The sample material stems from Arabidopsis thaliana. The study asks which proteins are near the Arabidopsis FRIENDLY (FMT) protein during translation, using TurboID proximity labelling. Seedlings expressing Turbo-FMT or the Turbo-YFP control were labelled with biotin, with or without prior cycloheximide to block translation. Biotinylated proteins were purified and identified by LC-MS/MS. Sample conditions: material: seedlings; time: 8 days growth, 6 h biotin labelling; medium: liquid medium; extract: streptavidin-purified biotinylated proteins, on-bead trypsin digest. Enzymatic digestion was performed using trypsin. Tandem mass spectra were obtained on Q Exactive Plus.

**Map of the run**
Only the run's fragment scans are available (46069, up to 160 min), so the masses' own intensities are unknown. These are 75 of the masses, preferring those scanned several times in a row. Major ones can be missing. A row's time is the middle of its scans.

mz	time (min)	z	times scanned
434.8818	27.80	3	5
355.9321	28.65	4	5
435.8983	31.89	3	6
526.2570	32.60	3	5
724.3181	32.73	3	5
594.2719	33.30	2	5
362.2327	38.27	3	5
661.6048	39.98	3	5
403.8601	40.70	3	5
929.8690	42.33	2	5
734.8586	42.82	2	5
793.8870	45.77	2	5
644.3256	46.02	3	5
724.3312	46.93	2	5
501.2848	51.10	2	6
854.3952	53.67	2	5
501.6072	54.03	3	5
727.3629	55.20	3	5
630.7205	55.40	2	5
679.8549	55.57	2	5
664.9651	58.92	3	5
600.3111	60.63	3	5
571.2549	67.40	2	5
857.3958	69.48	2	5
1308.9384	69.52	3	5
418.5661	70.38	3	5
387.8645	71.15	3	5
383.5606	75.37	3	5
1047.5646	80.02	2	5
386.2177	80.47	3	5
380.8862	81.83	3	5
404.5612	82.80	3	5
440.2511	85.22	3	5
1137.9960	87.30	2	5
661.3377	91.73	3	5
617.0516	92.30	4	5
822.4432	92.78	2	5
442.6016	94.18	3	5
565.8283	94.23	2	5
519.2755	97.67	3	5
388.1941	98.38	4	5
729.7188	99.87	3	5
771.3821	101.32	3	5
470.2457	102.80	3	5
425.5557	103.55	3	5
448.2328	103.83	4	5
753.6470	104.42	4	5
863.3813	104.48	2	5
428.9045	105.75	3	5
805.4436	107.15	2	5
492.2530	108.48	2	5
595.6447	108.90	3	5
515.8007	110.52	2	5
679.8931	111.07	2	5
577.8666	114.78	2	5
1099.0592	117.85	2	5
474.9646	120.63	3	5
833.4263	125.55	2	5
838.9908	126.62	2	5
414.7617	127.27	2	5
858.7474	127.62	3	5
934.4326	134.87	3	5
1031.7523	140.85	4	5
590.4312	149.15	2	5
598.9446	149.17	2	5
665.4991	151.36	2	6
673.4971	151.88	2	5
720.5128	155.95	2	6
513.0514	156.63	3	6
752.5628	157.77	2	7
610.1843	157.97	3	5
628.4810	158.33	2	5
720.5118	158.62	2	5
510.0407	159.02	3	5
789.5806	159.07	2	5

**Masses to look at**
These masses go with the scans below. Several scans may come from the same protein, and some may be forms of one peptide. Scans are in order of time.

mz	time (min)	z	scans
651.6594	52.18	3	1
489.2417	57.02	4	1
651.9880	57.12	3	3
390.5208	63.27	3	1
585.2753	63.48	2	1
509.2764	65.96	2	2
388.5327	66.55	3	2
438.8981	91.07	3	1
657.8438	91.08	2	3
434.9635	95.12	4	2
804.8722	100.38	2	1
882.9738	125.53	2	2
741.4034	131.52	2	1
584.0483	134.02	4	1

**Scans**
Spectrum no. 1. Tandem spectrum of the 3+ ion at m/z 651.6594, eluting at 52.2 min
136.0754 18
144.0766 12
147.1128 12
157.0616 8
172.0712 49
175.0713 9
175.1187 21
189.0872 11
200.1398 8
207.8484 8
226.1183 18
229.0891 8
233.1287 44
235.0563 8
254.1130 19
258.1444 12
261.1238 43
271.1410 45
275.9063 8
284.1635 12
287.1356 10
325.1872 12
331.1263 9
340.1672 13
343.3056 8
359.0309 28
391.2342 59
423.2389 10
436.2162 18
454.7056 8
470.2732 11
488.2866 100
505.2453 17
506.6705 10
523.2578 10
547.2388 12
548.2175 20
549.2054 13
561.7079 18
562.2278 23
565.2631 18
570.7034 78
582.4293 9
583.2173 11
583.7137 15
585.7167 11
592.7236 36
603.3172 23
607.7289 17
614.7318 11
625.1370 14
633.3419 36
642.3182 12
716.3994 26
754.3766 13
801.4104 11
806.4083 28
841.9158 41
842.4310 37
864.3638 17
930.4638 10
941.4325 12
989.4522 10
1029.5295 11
Interpretation: NGVASQLSVDHEPSKEQK 0.90
Protein: Probable protein phosphatase 2C 20 (PPC3-1.2, Q9SIU8)
Peak labels: a2 (144.0766); y1 (147.1128); b2 (172.0712); b3-NH3 (254.1130); y2-NH3 (258.1444); b3 (271.1410); int. ASQ (287.1356); y11^2+ (642.3182); y6 (716.3994); y13-NH3^2+ (754.3766); y14^2+ (806.4083); y15^2+ (841.9158)

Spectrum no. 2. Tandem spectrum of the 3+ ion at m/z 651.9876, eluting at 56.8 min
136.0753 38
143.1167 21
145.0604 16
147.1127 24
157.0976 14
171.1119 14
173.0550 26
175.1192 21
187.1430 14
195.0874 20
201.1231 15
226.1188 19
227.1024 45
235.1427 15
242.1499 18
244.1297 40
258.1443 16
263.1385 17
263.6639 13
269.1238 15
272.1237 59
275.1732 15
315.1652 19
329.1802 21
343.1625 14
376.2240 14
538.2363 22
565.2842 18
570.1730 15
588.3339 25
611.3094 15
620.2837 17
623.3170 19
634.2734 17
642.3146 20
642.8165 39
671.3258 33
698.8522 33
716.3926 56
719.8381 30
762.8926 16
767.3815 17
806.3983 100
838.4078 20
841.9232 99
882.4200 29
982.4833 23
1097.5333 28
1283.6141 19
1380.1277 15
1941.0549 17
Compared with scan 1, the neutral mass is about 0.98 Da heavier. Shared peaks include that scan's y1, y6, y11^2+, y14^2+ and y15^2+. Moved by the same mass: that scan's b2 to 173.0550, b3 to 272.1237.
Interpretation: N[Deamidated]GVASQLSVDHEPSKEQK 0.95
Protein: Probable protein phosphatase 2C 20 (PPC3-1.2, Q9SIU8)
Peak labels: int. VA-CO (143.1167); a2 (145.0604); y1 (147.1127); int. GV (157.0976); int. VA (171.1119); b2 (173.0550); int. LS (201.1231); int. EP (227.1024); int. QL (242.1499); a3 (244.1297); y2-NH3 (258.1443); b3 (272.1237); y2 (275.1732); a4 (315.1652); int. SQL (329.1802); b4 (343.1625); y11^2+ (642.3146); b7 (671.3258); y12^2+ (698.8522); y6 (716.3926); y13^2+ (762.8926); y14^2+ (806.3983); y15^2+ (841.9232); y8 (982.4833); y9 (1097.5333); y11 (1283.6141)

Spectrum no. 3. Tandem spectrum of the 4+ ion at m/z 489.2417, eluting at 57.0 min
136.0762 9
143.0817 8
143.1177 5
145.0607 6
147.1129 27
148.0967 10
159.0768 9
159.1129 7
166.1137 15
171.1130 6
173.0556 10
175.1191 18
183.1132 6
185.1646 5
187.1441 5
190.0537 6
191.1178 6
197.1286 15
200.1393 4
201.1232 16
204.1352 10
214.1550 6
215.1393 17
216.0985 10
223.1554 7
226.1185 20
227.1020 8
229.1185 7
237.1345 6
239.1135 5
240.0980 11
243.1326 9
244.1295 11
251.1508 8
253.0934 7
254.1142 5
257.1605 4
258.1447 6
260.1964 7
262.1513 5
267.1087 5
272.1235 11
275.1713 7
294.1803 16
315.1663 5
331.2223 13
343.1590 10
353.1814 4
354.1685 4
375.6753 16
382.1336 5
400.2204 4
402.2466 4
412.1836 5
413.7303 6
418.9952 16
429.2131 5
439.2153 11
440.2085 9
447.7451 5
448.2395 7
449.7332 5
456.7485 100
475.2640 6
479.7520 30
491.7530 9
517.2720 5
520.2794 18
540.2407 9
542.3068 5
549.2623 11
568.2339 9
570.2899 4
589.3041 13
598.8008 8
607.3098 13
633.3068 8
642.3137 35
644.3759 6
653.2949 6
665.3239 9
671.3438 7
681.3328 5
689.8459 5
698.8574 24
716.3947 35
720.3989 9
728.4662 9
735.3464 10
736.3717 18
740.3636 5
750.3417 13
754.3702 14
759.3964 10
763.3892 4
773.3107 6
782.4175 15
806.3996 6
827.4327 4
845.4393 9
Same neutral mass as scan 2, at another charge and at about the same time. The peaks in common include that scan's b3, b4, y1, y2, y6, y11^2+, y12^2+ and y14^2+.
Interpretation: N[Deamidated]GVASQLSVDHEPSKEQK 0.98
Protein: Probable protein phosphatase 2C 20 (PPC3-1.2, Q9SIU8)
Peak labels: a2 (145.0607); y1 (147.1129); b2 (173.0556); a3 (244.1295); b3-H2O (254.1142); y2-H2O (257.1605); y2-NH3 (258.1447); b3 (272.1235); y2 (275.1713); a4 (315.1663); b4 (343.1590); int. DHE (382.1336); int. ASQL (400.2204); b5-H2O (412.1836); y8^2+ (491.7530); b6-H2O (540.2407); y9^2+ (549.2623); int. PSKEQ (570.2899); y10^2+ (598.8008); y11-H2O^2+ (633.3068); y11^2+ (642.3137); b7 (671.3438); y12-H2O^2+ (689.8459); y12^2+ (698.8574); y6 (716.3947); b8-H2O (740.3636); y13-NH3^2+ (754.3702); y14^2+ (806.3996); y7-H2O (827.4327); y7 (845.4393)

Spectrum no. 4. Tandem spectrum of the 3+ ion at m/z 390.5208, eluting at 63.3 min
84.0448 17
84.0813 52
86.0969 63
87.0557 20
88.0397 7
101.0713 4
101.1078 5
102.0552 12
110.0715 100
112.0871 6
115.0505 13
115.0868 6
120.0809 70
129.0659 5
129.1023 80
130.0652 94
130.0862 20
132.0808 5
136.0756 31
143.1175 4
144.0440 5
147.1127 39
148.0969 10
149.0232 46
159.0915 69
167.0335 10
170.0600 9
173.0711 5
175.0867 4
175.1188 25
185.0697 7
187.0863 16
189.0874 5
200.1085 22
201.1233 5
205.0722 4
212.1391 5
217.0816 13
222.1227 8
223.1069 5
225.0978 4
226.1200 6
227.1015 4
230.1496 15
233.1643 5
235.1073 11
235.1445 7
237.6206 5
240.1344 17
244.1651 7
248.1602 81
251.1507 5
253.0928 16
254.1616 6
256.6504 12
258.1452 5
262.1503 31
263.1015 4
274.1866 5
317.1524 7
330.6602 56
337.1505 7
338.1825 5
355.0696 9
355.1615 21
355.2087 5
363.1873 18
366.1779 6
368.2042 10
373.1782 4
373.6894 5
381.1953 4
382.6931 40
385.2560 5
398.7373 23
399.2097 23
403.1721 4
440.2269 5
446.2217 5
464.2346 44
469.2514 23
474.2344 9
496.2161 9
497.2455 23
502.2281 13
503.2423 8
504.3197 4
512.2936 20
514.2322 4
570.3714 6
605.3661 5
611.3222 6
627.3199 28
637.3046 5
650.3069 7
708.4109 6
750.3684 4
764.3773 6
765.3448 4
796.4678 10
Interpretation: EKDFWTDTK 0.99
Protein: Probable protein phosphatase 2C 20 (PPC3-1.2, Q9SIU8)
Peak labels: immonium E-H2O (84.0448); immonium K-NH3 (84.0813); immonium D (88.0397); immonium K (101.1078); a1 (102.0552); immonium F (120.0809); y1-H2O (129.1023); y1-NH3 (130.0862); y1 (147.1127); immonium W (159.0915); a2 (230.1496); b2-H2O (240.1344); y2 (248.1602); b2 (258.1452); b3-H2O (355.1615); y3 (363.1873); y4-H2O (446.2217); y4 (464.2346); b4-H2O (502.2281)

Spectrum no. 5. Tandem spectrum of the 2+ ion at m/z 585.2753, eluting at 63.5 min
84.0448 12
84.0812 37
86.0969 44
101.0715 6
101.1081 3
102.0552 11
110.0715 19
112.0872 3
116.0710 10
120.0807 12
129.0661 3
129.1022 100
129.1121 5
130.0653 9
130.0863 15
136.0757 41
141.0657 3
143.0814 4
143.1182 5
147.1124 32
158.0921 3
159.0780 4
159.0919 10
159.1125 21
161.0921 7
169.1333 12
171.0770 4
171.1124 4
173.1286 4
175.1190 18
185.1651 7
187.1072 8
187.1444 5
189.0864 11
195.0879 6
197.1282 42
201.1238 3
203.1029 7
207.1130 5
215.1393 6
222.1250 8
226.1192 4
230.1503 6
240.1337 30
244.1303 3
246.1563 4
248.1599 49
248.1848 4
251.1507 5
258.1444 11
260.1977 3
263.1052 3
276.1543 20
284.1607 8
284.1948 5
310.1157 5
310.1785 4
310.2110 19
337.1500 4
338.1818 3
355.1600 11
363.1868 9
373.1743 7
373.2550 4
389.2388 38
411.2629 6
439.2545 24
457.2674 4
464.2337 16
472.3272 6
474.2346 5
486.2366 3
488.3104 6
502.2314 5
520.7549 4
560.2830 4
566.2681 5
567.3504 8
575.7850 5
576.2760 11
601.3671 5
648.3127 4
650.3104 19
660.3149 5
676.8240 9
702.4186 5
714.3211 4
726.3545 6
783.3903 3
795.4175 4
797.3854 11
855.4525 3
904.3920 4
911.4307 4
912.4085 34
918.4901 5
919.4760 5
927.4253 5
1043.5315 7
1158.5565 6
The same neutral mass as scan 4, at another charge and at about the same time. Shared peaks include that scan's b2, y1, y2, y3 and y4.
Interpretation: EKDFWTDTK 0.99
Protein: Probable protein phosphatase 2C 20 (PPC3-1.2, Q9SIU8)
Peak labels: immonium E-H2O (84.0448); immonium K-NH3 (84.0812); immonium K (101.1081); a1 (102.0552); immonium F (120.0807); y1-H2O (129.1022); y1-NH3 (130.0863); y1 (147.1124); immonium W (159.0919); a2 (230.1503); b2-H2O (240.1337); y2 (248.1599); b2 (258.1444); b3-H2O (355.1600); y3 (363.1868); b3 (373.1743); y4 (464.2337); b4-H2O (502.2314); y8^2+ (520.7549); precursor-H2O^2+ (576.2760); y5 (650.3104); y6 (797.3854); y7 (912.4085)

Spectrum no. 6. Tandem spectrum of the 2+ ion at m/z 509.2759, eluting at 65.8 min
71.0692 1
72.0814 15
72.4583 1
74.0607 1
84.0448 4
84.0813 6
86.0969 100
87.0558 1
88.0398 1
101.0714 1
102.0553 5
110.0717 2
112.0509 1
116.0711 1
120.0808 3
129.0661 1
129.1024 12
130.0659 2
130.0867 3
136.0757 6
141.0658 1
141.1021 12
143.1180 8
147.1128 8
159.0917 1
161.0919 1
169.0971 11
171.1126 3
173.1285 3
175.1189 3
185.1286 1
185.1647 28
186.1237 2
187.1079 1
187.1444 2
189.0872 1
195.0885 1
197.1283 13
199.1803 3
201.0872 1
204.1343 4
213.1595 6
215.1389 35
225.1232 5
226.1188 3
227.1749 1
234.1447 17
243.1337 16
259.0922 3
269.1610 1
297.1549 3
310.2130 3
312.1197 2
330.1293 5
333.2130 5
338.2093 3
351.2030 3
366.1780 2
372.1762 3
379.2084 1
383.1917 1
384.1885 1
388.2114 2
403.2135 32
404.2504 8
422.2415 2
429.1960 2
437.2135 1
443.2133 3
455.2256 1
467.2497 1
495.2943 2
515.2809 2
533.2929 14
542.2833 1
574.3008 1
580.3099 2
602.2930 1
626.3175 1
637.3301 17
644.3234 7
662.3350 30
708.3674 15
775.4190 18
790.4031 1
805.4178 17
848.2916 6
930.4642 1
Interpretation: ELIEEAVSK 0.99
Protein: Probable protein phosphatase 2C 20 (PPC3-1.2, Q9SIU8)
Peak labels: immonium V (72.0814); immonium E-H2O (84.0448); immonium K-NH3 (84.0813); immonium L/I (86.0969); a1 (102.0553); y1-H2O (129.1024); y1-NH3 (130.0867); int. AV-CO (143.1180); y1 (147.1128); int. VS-H2O (169.0971); int. AV (171.1126); int. VS (187.1079); int. LI-CO (199.1803); int. EA (201.0872); a2 (215.1389); b2-H2O (225.1232); int. LI (227.1749); y2 (234.1447); b2 (243.1337); int. EE (259.0922); int. EEA-H2O (312.1197); int. EEA (330.1293); y3 (333.2130); b3-H2O (338.2093); int. IEE (372.1762); y7-H2O^2+ (379.2084); y7^2+ (388.2114); y4 (404.2504); int. EEAV (429.1960); int. IEEA (443.2133); b4-H2O (467.2497); y5-H2O (515.2809); y5 (533.2929); y6-H2O (644.3234); y6 (662.3350); y7 (775.4190)
Likely interfering peptide: VIPAGASAFGK, charge 2, m/z 509.29; its peaks: y2 (204.1343); b2 (213.1595); b3 (310.2130); y3 (351.2030); y4 (422.2415); y6 (580.3099); y7 (637.3301); y8 (708.3674); y9 (805.4178)

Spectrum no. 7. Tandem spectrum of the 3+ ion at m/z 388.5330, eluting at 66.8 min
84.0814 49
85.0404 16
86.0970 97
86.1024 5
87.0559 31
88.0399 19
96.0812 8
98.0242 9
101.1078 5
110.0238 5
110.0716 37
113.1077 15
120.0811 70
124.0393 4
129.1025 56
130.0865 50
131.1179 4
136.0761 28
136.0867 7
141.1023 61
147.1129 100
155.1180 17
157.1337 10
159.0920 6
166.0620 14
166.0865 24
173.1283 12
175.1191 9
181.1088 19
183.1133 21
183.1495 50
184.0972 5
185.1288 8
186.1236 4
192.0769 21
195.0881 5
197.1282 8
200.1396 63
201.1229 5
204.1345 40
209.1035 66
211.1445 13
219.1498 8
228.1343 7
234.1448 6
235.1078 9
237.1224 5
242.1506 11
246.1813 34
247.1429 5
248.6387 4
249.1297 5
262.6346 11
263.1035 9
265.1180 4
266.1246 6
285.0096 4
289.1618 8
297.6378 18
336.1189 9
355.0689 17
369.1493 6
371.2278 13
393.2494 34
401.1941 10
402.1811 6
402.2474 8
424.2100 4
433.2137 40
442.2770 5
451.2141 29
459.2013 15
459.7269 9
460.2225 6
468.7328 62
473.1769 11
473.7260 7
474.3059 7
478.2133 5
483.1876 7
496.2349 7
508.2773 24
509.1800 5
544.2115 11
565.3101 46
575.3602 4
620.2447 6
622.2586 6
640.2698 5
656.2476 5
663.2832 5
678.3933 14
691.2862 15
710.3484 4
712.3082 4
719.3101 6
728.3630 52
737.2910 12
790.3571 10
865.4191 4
Interpretation: NIAHGYDFVK 0.99
Protein: Probable protein phosphatase 2C 20 (PPC3-1.2, Q9SIU8)
Peak labels: immonium K-NH3 (84.0814); immonium L/I (86.0970); a1 (87.0559); immonium D (88.0399); immonium K (101.1078); immonium H (110.0716); immonium F (120.0811); y1-H2O (129.1025); y1-NH3 (130.0865); immonium Y (136.0761); y1 (147.1129); int. IA-CO (157.1337); int. AH-CO (181.1088); int. IA (185.1288); int. HG (195.0881); y3^2+ (197.1282); a2 (200.1396); int. AH (209.1035); int. FV-CO (219.1498); b2 (228.1343); int. DF-CO (235.1078); y2 (246.1813); int. FV (247.1429); int. DF (263.1035); int. AHG (266.1246); int. GYD (336.1189); y3 (393.2494); y7-H2O^2+ (424.2100); y7^2+ (433.2137); y8-H2O^2+ (459.7269); y8-NH3^2+ (460.2225); y8^2+ (468.7328); int. HGYD (473.1769); int. GYDF (483.1876); y4 (508.2773); y6-H2O (710.3484); y6 (728.3630); y7 (865.4191)

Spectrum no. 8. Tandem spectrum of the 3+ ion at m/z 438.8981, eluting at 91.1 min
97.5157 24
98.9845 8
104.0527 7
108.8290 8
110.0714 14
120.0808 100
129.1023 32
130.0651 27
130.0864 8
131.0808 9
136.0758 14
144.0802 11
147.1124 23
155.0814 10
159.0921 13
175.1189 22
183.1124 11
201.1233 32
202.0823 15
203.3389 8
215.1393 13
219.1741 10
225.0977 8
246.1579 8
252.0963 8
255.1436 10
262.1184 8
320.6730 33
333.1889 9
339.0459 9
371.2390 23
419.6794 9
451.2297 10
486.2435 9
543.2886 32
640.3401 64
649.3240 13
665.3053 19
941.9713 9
Interpretation: GGFVSNIPGDVPR 0.90
Protein: Probable protein phosphatase 2C 20 (PPC3-1.2, Q9SIU8) (or a close relative)
Peak labels: immonium F (120.0808); int. PG (155.0814); y1 (175.1189); int. SN (202.0823); y2-NH3 (255.1436); b3 (262.1184); y6^2+ (320.6730); y3 (371.2390); y5 (543.2886); y6 (640.3401)

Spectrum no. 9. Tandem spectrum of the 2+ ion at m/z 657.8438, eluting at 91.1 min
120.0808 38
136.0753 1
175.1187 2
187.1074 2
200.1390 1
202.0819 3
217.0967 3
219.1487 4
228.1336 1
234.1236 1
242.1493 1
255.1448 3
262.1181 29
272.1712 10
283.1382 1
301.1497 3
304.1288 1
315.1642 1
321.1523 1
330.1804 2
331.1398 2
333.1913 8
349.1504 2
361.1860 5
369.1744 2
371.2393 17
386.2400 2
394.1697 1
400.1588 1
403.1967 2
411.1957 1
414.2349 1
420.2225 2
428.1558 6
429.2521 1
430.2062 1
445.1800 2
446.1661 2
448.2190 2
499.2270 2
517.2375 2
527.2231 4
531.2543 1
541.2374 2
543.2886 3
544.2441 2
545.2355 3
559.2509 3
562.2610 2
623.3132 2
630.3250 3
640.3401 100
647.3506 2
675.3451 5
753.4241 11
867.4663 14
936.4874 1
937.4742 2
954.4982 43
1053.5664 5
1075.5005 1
The same neutral mass as scan 8, at another charge and at about the same time. Shared peaks include that scan's b3, y1, y3, y5 and y6.
Interpretation: GGFVSNIPGDVPR 0.99
Protein: Probable protein phosphatase 2C 20 (PPC3-1.2, Q9SIU8) (or a close relative)
Peak labels: immonium F (120.0808); y1 (175.1187); int. VS (187.1074); int. NI-CO (200.1390); int. SN (202.0819); int. NI (228.1336); a3 (234.1236); y2-NH3 (255.1448); b3 (262.1181); y2 (272.1712); int. VSN-H2O (283.1382); int. VSN (301.1497); int. SNI (315.1642); a4 (333.1913); b4 (361.1860); int. PGDV (369.1744); y3 (371.2393); int. VSNI (414.2349); a5 (420.2225); b5-H2O (430.2062); b5 (448.2190); y5 (543.2886); b6-NH3 (545.2355); b6 (562.2610); y6-NH3 (623.3132); y6 (640.3401); a7 (647.3506); b7 (675.3451); y7 (753.4241); y8 (867.4663); y9-H2O (936.4874); y9-NH3 (937.4742); y9 (954.4982); y10 (1053.5664)

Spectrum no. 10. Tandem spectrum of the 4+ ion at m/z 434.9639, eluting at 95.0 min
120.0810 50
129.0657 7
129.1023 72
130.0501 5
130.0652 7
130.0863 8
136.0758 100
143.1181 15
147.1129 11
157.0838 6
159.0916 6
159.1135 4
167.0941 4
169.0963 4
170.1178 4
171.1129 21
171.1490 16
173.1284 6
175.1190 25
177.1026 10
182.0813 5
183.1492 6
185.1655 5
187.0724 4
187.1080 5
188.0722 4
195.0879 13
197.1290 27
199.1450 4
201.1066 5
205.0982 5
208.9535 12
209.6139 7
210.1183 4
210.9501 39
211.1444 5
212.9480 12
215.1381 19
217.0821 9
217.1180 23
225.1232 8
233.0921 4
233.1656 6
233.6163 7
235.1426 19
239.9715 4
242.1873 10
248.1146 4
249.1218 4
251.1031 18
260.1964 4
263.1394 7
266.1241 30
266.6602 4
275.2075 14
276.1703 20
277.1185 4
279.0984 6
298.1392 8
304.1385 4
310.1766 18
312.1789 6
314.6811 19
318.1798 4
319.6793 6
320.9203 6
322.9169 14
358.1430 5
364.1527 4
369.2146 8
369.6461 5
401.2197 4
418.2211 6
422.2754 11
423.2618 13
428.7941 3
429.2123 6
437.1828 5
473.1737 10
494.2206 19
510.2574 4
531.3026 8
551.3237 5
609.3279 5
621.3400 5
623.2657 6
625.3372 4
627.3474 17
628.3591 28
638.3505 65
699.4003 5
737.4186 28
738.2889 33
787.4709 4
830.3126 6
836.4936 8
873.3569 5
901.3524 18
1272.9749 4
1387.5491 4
Interpretation: AGHPMEDYVVSEFKK 0.99
Protein: Probable protein phosphatase 2C 20 (PPC3-1.2, Q9SIU8)
Peak labels: immonium F (120.0810); b2 (129.0657); y1-H2O (129.1023); y1-NH3 (130.0863); immonium Y (136.0758); y1 (147.1129); b3-H2O (248.1146); b3 (266.1241); y2 (275.2075); y5^2+ (319.6793); int. PME (358.1430); int. SEF (364.1527); y6^2+ (369.2146); b7^2+ (369.6461); y3 (422.2754); int. PMED (473.1737); b5 (494.2206); y4 (551.3237); b6 (623.2657); y5 (638.3505); y6 (737.4186); b7 (738.2889); y7 (836.4936); a8 (873.3569); b8 (901.3524)

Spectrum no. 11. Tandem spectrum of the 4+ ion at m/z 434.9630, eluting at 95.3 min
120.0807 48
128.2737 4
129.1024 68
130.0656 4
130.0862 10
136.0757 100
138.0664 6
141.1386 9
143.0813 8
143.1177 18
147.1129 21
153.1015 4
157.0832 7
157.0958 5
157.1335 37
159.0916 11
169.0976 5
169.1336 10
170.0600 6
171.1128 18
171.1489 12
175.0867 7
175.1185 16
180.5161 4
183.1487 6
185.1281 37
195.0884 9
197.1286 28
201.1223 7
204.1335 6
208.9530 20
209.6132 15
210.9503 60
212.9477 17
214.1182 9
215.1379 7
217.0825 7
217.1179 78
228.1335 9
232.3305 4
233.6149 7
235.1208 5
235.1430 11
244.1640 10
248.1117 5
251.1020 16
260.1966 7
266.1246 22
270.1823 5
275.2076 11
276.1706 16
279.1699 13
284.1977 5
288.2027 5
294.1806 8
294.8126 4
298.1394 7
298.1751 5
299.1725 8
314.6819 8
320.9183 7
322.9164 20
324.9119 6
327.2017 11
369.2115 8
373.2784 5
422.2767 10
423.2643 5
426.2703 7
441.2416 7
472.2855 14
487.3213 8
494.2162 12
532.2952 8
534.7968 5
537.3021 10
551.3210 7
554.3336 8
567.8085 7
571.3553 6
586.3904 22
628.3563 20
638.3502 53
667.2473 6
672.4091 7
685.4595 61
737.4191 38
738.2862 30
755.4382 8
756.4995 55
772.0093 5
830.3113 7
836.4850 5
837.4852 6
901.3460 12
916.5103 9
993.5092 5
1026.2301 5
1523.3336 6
The same precursor as scan 10 and at about the same time. Shared peaks include that scan's y1, y2, y3, y4, y5, y6, y6^2+ and y7.
Interpretation: AGHPMEDYVVSEFKK 0.99
Protein: Probable protein phosphatase 2C 20 (PPC3-1.2, Q9SIU8)
Peak labels: immonium F (120.0807); y1-H2O (129.1024); y1-NH3 (130.0862); immonium Y (136.0757); y1 (147.1129); b3-H2O (248.1117); b3 (266.1246); y2 (275.2076); y6^2+ (369.2115); y3 (422.2767); b5 (494.2162); y4 (551.3210); y5 (638.3502); y6 (737.4191); b7 (738.2862); y7 (836.4850); b8 (901.3460)
Likely interfering peptide: IAVVNLLK, charge 2, m/z 435.29; its peaks: b2 (185.1281); y2 (260.1966); b3 (284.1977); y3 (373.2784); y4 (487.3213); y5 (586.3904); y6 (685.4595); y7 (756.4995)

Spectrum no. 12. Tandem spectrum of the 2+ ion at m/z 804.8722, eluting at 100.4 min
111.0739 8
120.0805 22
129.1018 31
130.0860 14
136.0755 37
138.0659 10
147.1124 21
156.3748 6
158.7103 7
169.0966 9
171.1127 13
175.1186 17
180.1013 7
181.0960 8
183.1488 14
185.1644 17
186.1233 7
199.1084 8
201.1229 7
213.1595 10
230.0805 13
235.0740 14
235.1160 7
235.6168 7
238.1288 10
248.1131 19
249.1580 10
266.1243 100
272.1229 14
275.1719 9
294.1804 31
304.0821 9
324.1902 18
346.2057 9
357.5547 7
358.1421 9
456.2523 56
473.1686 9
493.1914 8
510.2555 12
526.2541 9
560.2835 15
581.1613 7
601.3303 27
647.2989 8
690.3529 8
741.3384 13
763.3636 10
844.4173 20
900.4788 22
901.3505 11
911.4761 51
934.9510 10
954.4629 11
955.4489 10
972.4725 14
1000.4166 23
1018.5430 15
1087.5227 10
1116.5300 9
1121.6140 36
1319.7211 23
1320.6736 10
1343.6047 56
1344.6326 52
Against scan 11, the neutral mass is about 128.09 Da lighter. Recurring here: that scan's b3, b8 and y1. Shifted by that mass: that scan's y3 to 294.1804 (y2 here), y5 to 510.2555 (y4 here).
Interpretation: AGHPMEDYVVSEFK 0.90
Protein: Probable protein phosphatase 2C 20 (PPC3-1.2, Q9SIU8)
Peak labels: immonium F (120.0805); y1-H2O (129.1018); y1-NH3 (130.0860); immonium Y (136.0755); y1 (147.1124); a3 (238.1288); b3-H2O (248.1131); b3 (266.1243); y2 (294.1804); int. PME (358.1421); int. PMED (473.1686); y4 (510.2555); b8 (901.3505); b9 (1000.4166); y11 (1343.6047)

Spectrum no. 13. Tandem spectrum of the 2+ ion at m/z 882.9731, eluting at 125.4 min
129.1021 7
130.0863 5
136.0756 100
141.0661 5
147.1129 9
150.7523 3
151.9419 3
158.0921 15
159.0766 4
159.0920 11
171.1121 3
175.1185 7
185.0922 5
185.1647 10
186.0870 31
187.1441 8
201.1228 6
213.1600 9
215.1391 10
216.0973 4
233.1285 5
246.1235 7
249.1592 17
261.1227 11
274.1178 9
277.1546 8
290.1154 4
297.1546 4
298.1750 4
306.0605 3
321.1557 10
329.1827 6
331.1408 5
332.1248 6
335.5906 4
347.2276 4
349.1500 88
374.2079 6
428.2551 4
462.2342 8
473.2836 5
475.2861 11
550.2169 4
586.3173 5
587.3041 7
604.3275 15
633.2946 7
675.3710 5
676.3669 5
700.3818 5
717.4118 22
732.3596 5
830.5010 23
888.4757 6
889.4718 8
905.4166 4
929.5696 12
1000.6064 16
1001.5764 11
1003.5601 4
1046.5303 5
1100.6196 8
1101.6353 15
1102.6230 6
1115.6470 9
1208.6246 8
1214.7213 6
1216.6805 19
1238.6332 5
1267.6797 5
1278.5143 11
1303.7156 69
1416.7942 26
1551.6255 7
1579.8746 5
Interpretation: NAYISTDAVILEQSLK 0.99
Protein: Probable protein phosphatase 2C 20 (PPC3-1.2, Q9SIU8)
Peak labels: y1-H2O (129.1021); y1-NH3 (130.0863); immonium Y (136.0756); y1 (147.1129); a2 (158.0921); int. AV (171.1121); int. VI-CO (185.1647); b2 (186.0870); int. IS (201.1228); int. VI (213.1600); int. QS (216.0973); int. YI-CO (249.1592); int. YI (277.1546); a3 (321.1557); int. QSL (329.1827); b3-H2O (331.1408); b3-NH3 (332.1248); y3 (347.2276); b3 (349.1500); b4 (462.2342); y4 (475.2861); y5-H2O (586.3173); y5-NH3 (587.3041); y5 (604.3275); b6-NH3 (633.2946); y6-NH3 (700.3818); y6 (717.4118); y7 (830.5010); y8 (929.5696); y9 (1000.6064); y10 (1115.6470); y11 (1216.6805); y12 (1303.7156); y13 (1416.7942); y14 (1579.8746)

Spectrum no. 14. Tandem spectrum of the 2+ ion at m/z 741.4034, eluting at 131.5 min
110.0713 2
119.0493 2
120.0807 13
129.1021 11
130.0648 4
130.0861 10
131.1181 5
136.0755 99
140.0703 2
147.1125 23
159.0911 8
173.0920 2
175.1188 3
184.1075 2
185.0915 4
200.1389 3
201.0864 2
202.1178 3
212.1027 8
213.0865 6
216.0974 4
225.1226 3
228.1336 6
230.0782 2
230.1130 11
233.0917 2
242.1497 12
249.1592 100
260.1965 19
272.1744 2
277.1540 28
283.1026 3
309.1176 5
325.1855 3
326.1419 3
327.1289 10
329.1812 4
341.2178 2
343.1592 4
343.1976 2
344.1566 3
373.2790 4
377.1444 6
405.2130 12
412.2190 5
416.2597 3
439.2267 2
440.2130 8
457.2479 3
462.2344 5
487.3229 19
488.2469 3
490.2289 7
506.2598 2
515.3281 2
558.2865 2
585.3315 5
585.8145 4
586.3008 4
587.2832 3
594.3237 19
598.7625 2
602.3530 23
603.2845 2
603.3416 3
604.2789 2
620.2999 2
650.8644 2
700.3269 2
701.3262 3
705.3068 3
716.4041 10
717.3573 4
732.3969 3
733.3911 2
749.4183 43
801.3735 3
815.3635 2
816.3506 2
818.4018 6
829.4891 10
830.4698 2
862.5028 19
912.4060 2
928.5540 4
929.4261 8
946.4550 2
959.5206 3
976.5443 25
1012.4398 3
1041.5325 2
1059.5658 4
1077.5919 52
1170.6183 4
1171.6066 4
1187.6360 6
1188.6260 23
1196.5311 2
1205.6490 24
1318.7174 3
Interpretation: YLQTNLFDNILK 0.99
Protein: Probable protein phosphatase 2C 20 (PPC3-1.2, Q9SIU8) (or a close relative)
Peak labels: immonium F (120.0807); y1-H2O (129.1021); y1-NH3 (130.0861); immonium Y (136.0755); y1 (147.1125); int. NL-CO (200.1389); int. QT-CO (202.1178); int. QT-H2O (212.1027); int. TN (216.0974); int. NL (228.1336); int. DN (230.0782); int. QT (230.1130); int. LQ (242.1497); a2 (249.1592); y2 (260.1965); b2 (277.1540); int. LQT-H2O (325.1855); int. TNL (329.1812); int. NIL (341.2178); int. DNI (343.1592); int. LQT (343.1976); int. QTN (344.1566); y3 (373.2790); int. FDN (377.1444); b3 (405.2130); y4 (487.3229); b4-H2O (488.2469); int. NLFD (490.2289); b4 (506.2598); y10-H2O^2+ (594.3237); y5 (602.3530); b5 (620.2999); y11-H2O^2+ (650.8644); precursor-H2O^2+ (732.3969); b6 (733.3911); y6 (749.4183); y7 (862.5028); y8-NH3 (959.5206); y8 (976.5443); y9 (1077.5919); y10-H2O (1187.6360); y10-NH3 (1188.6260); y10 (1205.6490)

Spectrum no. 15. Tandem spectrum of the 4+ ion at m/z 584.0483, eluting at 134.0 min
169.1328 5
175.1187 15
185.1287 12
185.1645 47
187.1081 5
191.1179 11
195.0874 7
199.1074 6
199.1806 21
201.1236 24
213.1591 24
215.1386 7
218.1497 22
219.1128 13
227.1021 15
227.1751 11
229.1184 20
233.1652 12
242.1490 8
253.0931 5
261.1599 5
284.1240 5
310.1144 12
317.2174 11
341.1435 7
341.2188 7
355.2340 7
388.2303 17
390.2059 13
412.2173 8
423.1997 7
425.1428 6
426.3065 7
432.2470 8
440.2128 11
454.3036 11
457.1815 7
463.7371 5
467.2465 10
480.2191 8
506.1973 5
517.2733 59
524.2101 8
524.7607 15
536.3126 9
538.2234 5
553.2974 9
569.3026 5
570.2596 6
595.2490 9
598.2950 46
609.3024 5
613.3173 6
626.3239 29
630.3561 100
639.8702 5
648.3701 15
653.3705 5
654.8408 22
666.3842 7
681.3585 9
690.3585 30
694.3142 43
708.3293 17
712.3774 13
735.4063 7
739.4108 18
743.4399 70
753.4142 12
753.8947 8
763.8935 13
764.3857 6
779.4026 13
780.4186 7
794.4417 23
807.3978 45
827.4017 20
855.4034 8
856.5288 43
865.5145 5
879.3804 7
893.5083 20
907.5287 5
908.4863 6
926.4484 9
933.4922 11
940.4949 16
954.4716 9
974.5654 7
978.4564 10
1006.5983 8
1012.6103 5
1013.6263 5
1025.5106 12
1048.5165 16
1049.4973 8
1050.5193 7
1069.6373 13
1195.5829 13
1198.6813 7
Interpretation: VDGHDLGLFAIFDGHLGHDVAK 0.99
Protein: Probable protein phosphatase 2C 20 (PPC3-1.2, Q9SIU8)
Peak labels: a2 (187.1081); y2-NH3 (201.1236); y2 (218.1497); int. DGH (310.1144); y3 (317.2174); int. GHDL (423.1997); int. DGHD (425.1428); y4 (432.2470); int. FDGH (457.1815); y9^2+ (467.2465); b5-H2O (506.1973); b5 (524.2101); y10^2+ (524.7607); y5 (569.3026); y11^2+ (598.2950); y6-NH3 (609.3024); y6 (626.3239); y12^2+ (654.8408); y13-H2O^2+ (681.3585); y13^2+ (690.3585); b7 (694.3142); y7 (739.4108); y14^2+ (763.8935); a8 (779.4026); b8 (807.3978); y9 (933.4922); b9 (954.4716); b10 (1025.5106); y10 (1048.5165); b20-H2O^2+ (1049.4973); y11 (1195.5829)

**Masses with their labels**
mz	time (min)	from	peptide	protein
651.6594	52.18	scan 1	NGVASQLSVDHEPSKEQK	PPC3-1.2
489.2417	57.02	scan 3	N[Deamidated]GVASQLSVDHEPSKEQK	PPC3-1.2
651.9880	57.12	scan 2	N[Deamidated]GVASQLSVDHEPSKEQK	PPC3-1.2
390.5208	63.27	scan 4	EKDFWTDTK	PPC3-1.2
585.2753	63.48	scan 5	EKDFWTDTK	PPC3-1.2
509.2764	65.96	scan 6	ELIEEAVSK	PPC3-1.2
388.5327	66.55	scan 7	NIAHGYDFVK	PPC3-1.2
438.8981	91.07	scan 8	GGFVSNIPGDVPR	PPC3-1.2 (or a close relative)
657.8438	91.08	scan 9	GGFVSNIPGDVPR	PPC3-1.2 (or a close relative)
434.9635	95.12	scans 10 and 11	AGHPMEDYVVSEFKK	PPC3-1.2
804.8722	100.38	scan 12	AGHPMEDYVVSEFK	PPC3-1.2
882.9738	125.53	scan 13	NAYISTDAVILEQSLK	PPC3-1.2
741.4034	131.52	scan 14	YLQTNLFDNILK	PPC3-1.2 (or a close relative)
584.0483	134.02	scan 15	VDGHDLGLFAIFDGHLGHDVAK	PPC3-1.2

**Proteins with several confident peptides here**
- Scans 1, 2, 3, 4, 5, 6, 7, 8, 9, 10, 11, 12, 13, 14 and 15: 10 peptides of Probable protein phosphatase 2C 20 (PPC3-1.2, Q9SIU8). These scans cover residues 29-38, 41-98, 103-118, 152-169, 175-187 and 257-265 of its 290 residues. 2 of the peptides could also come from a close relative.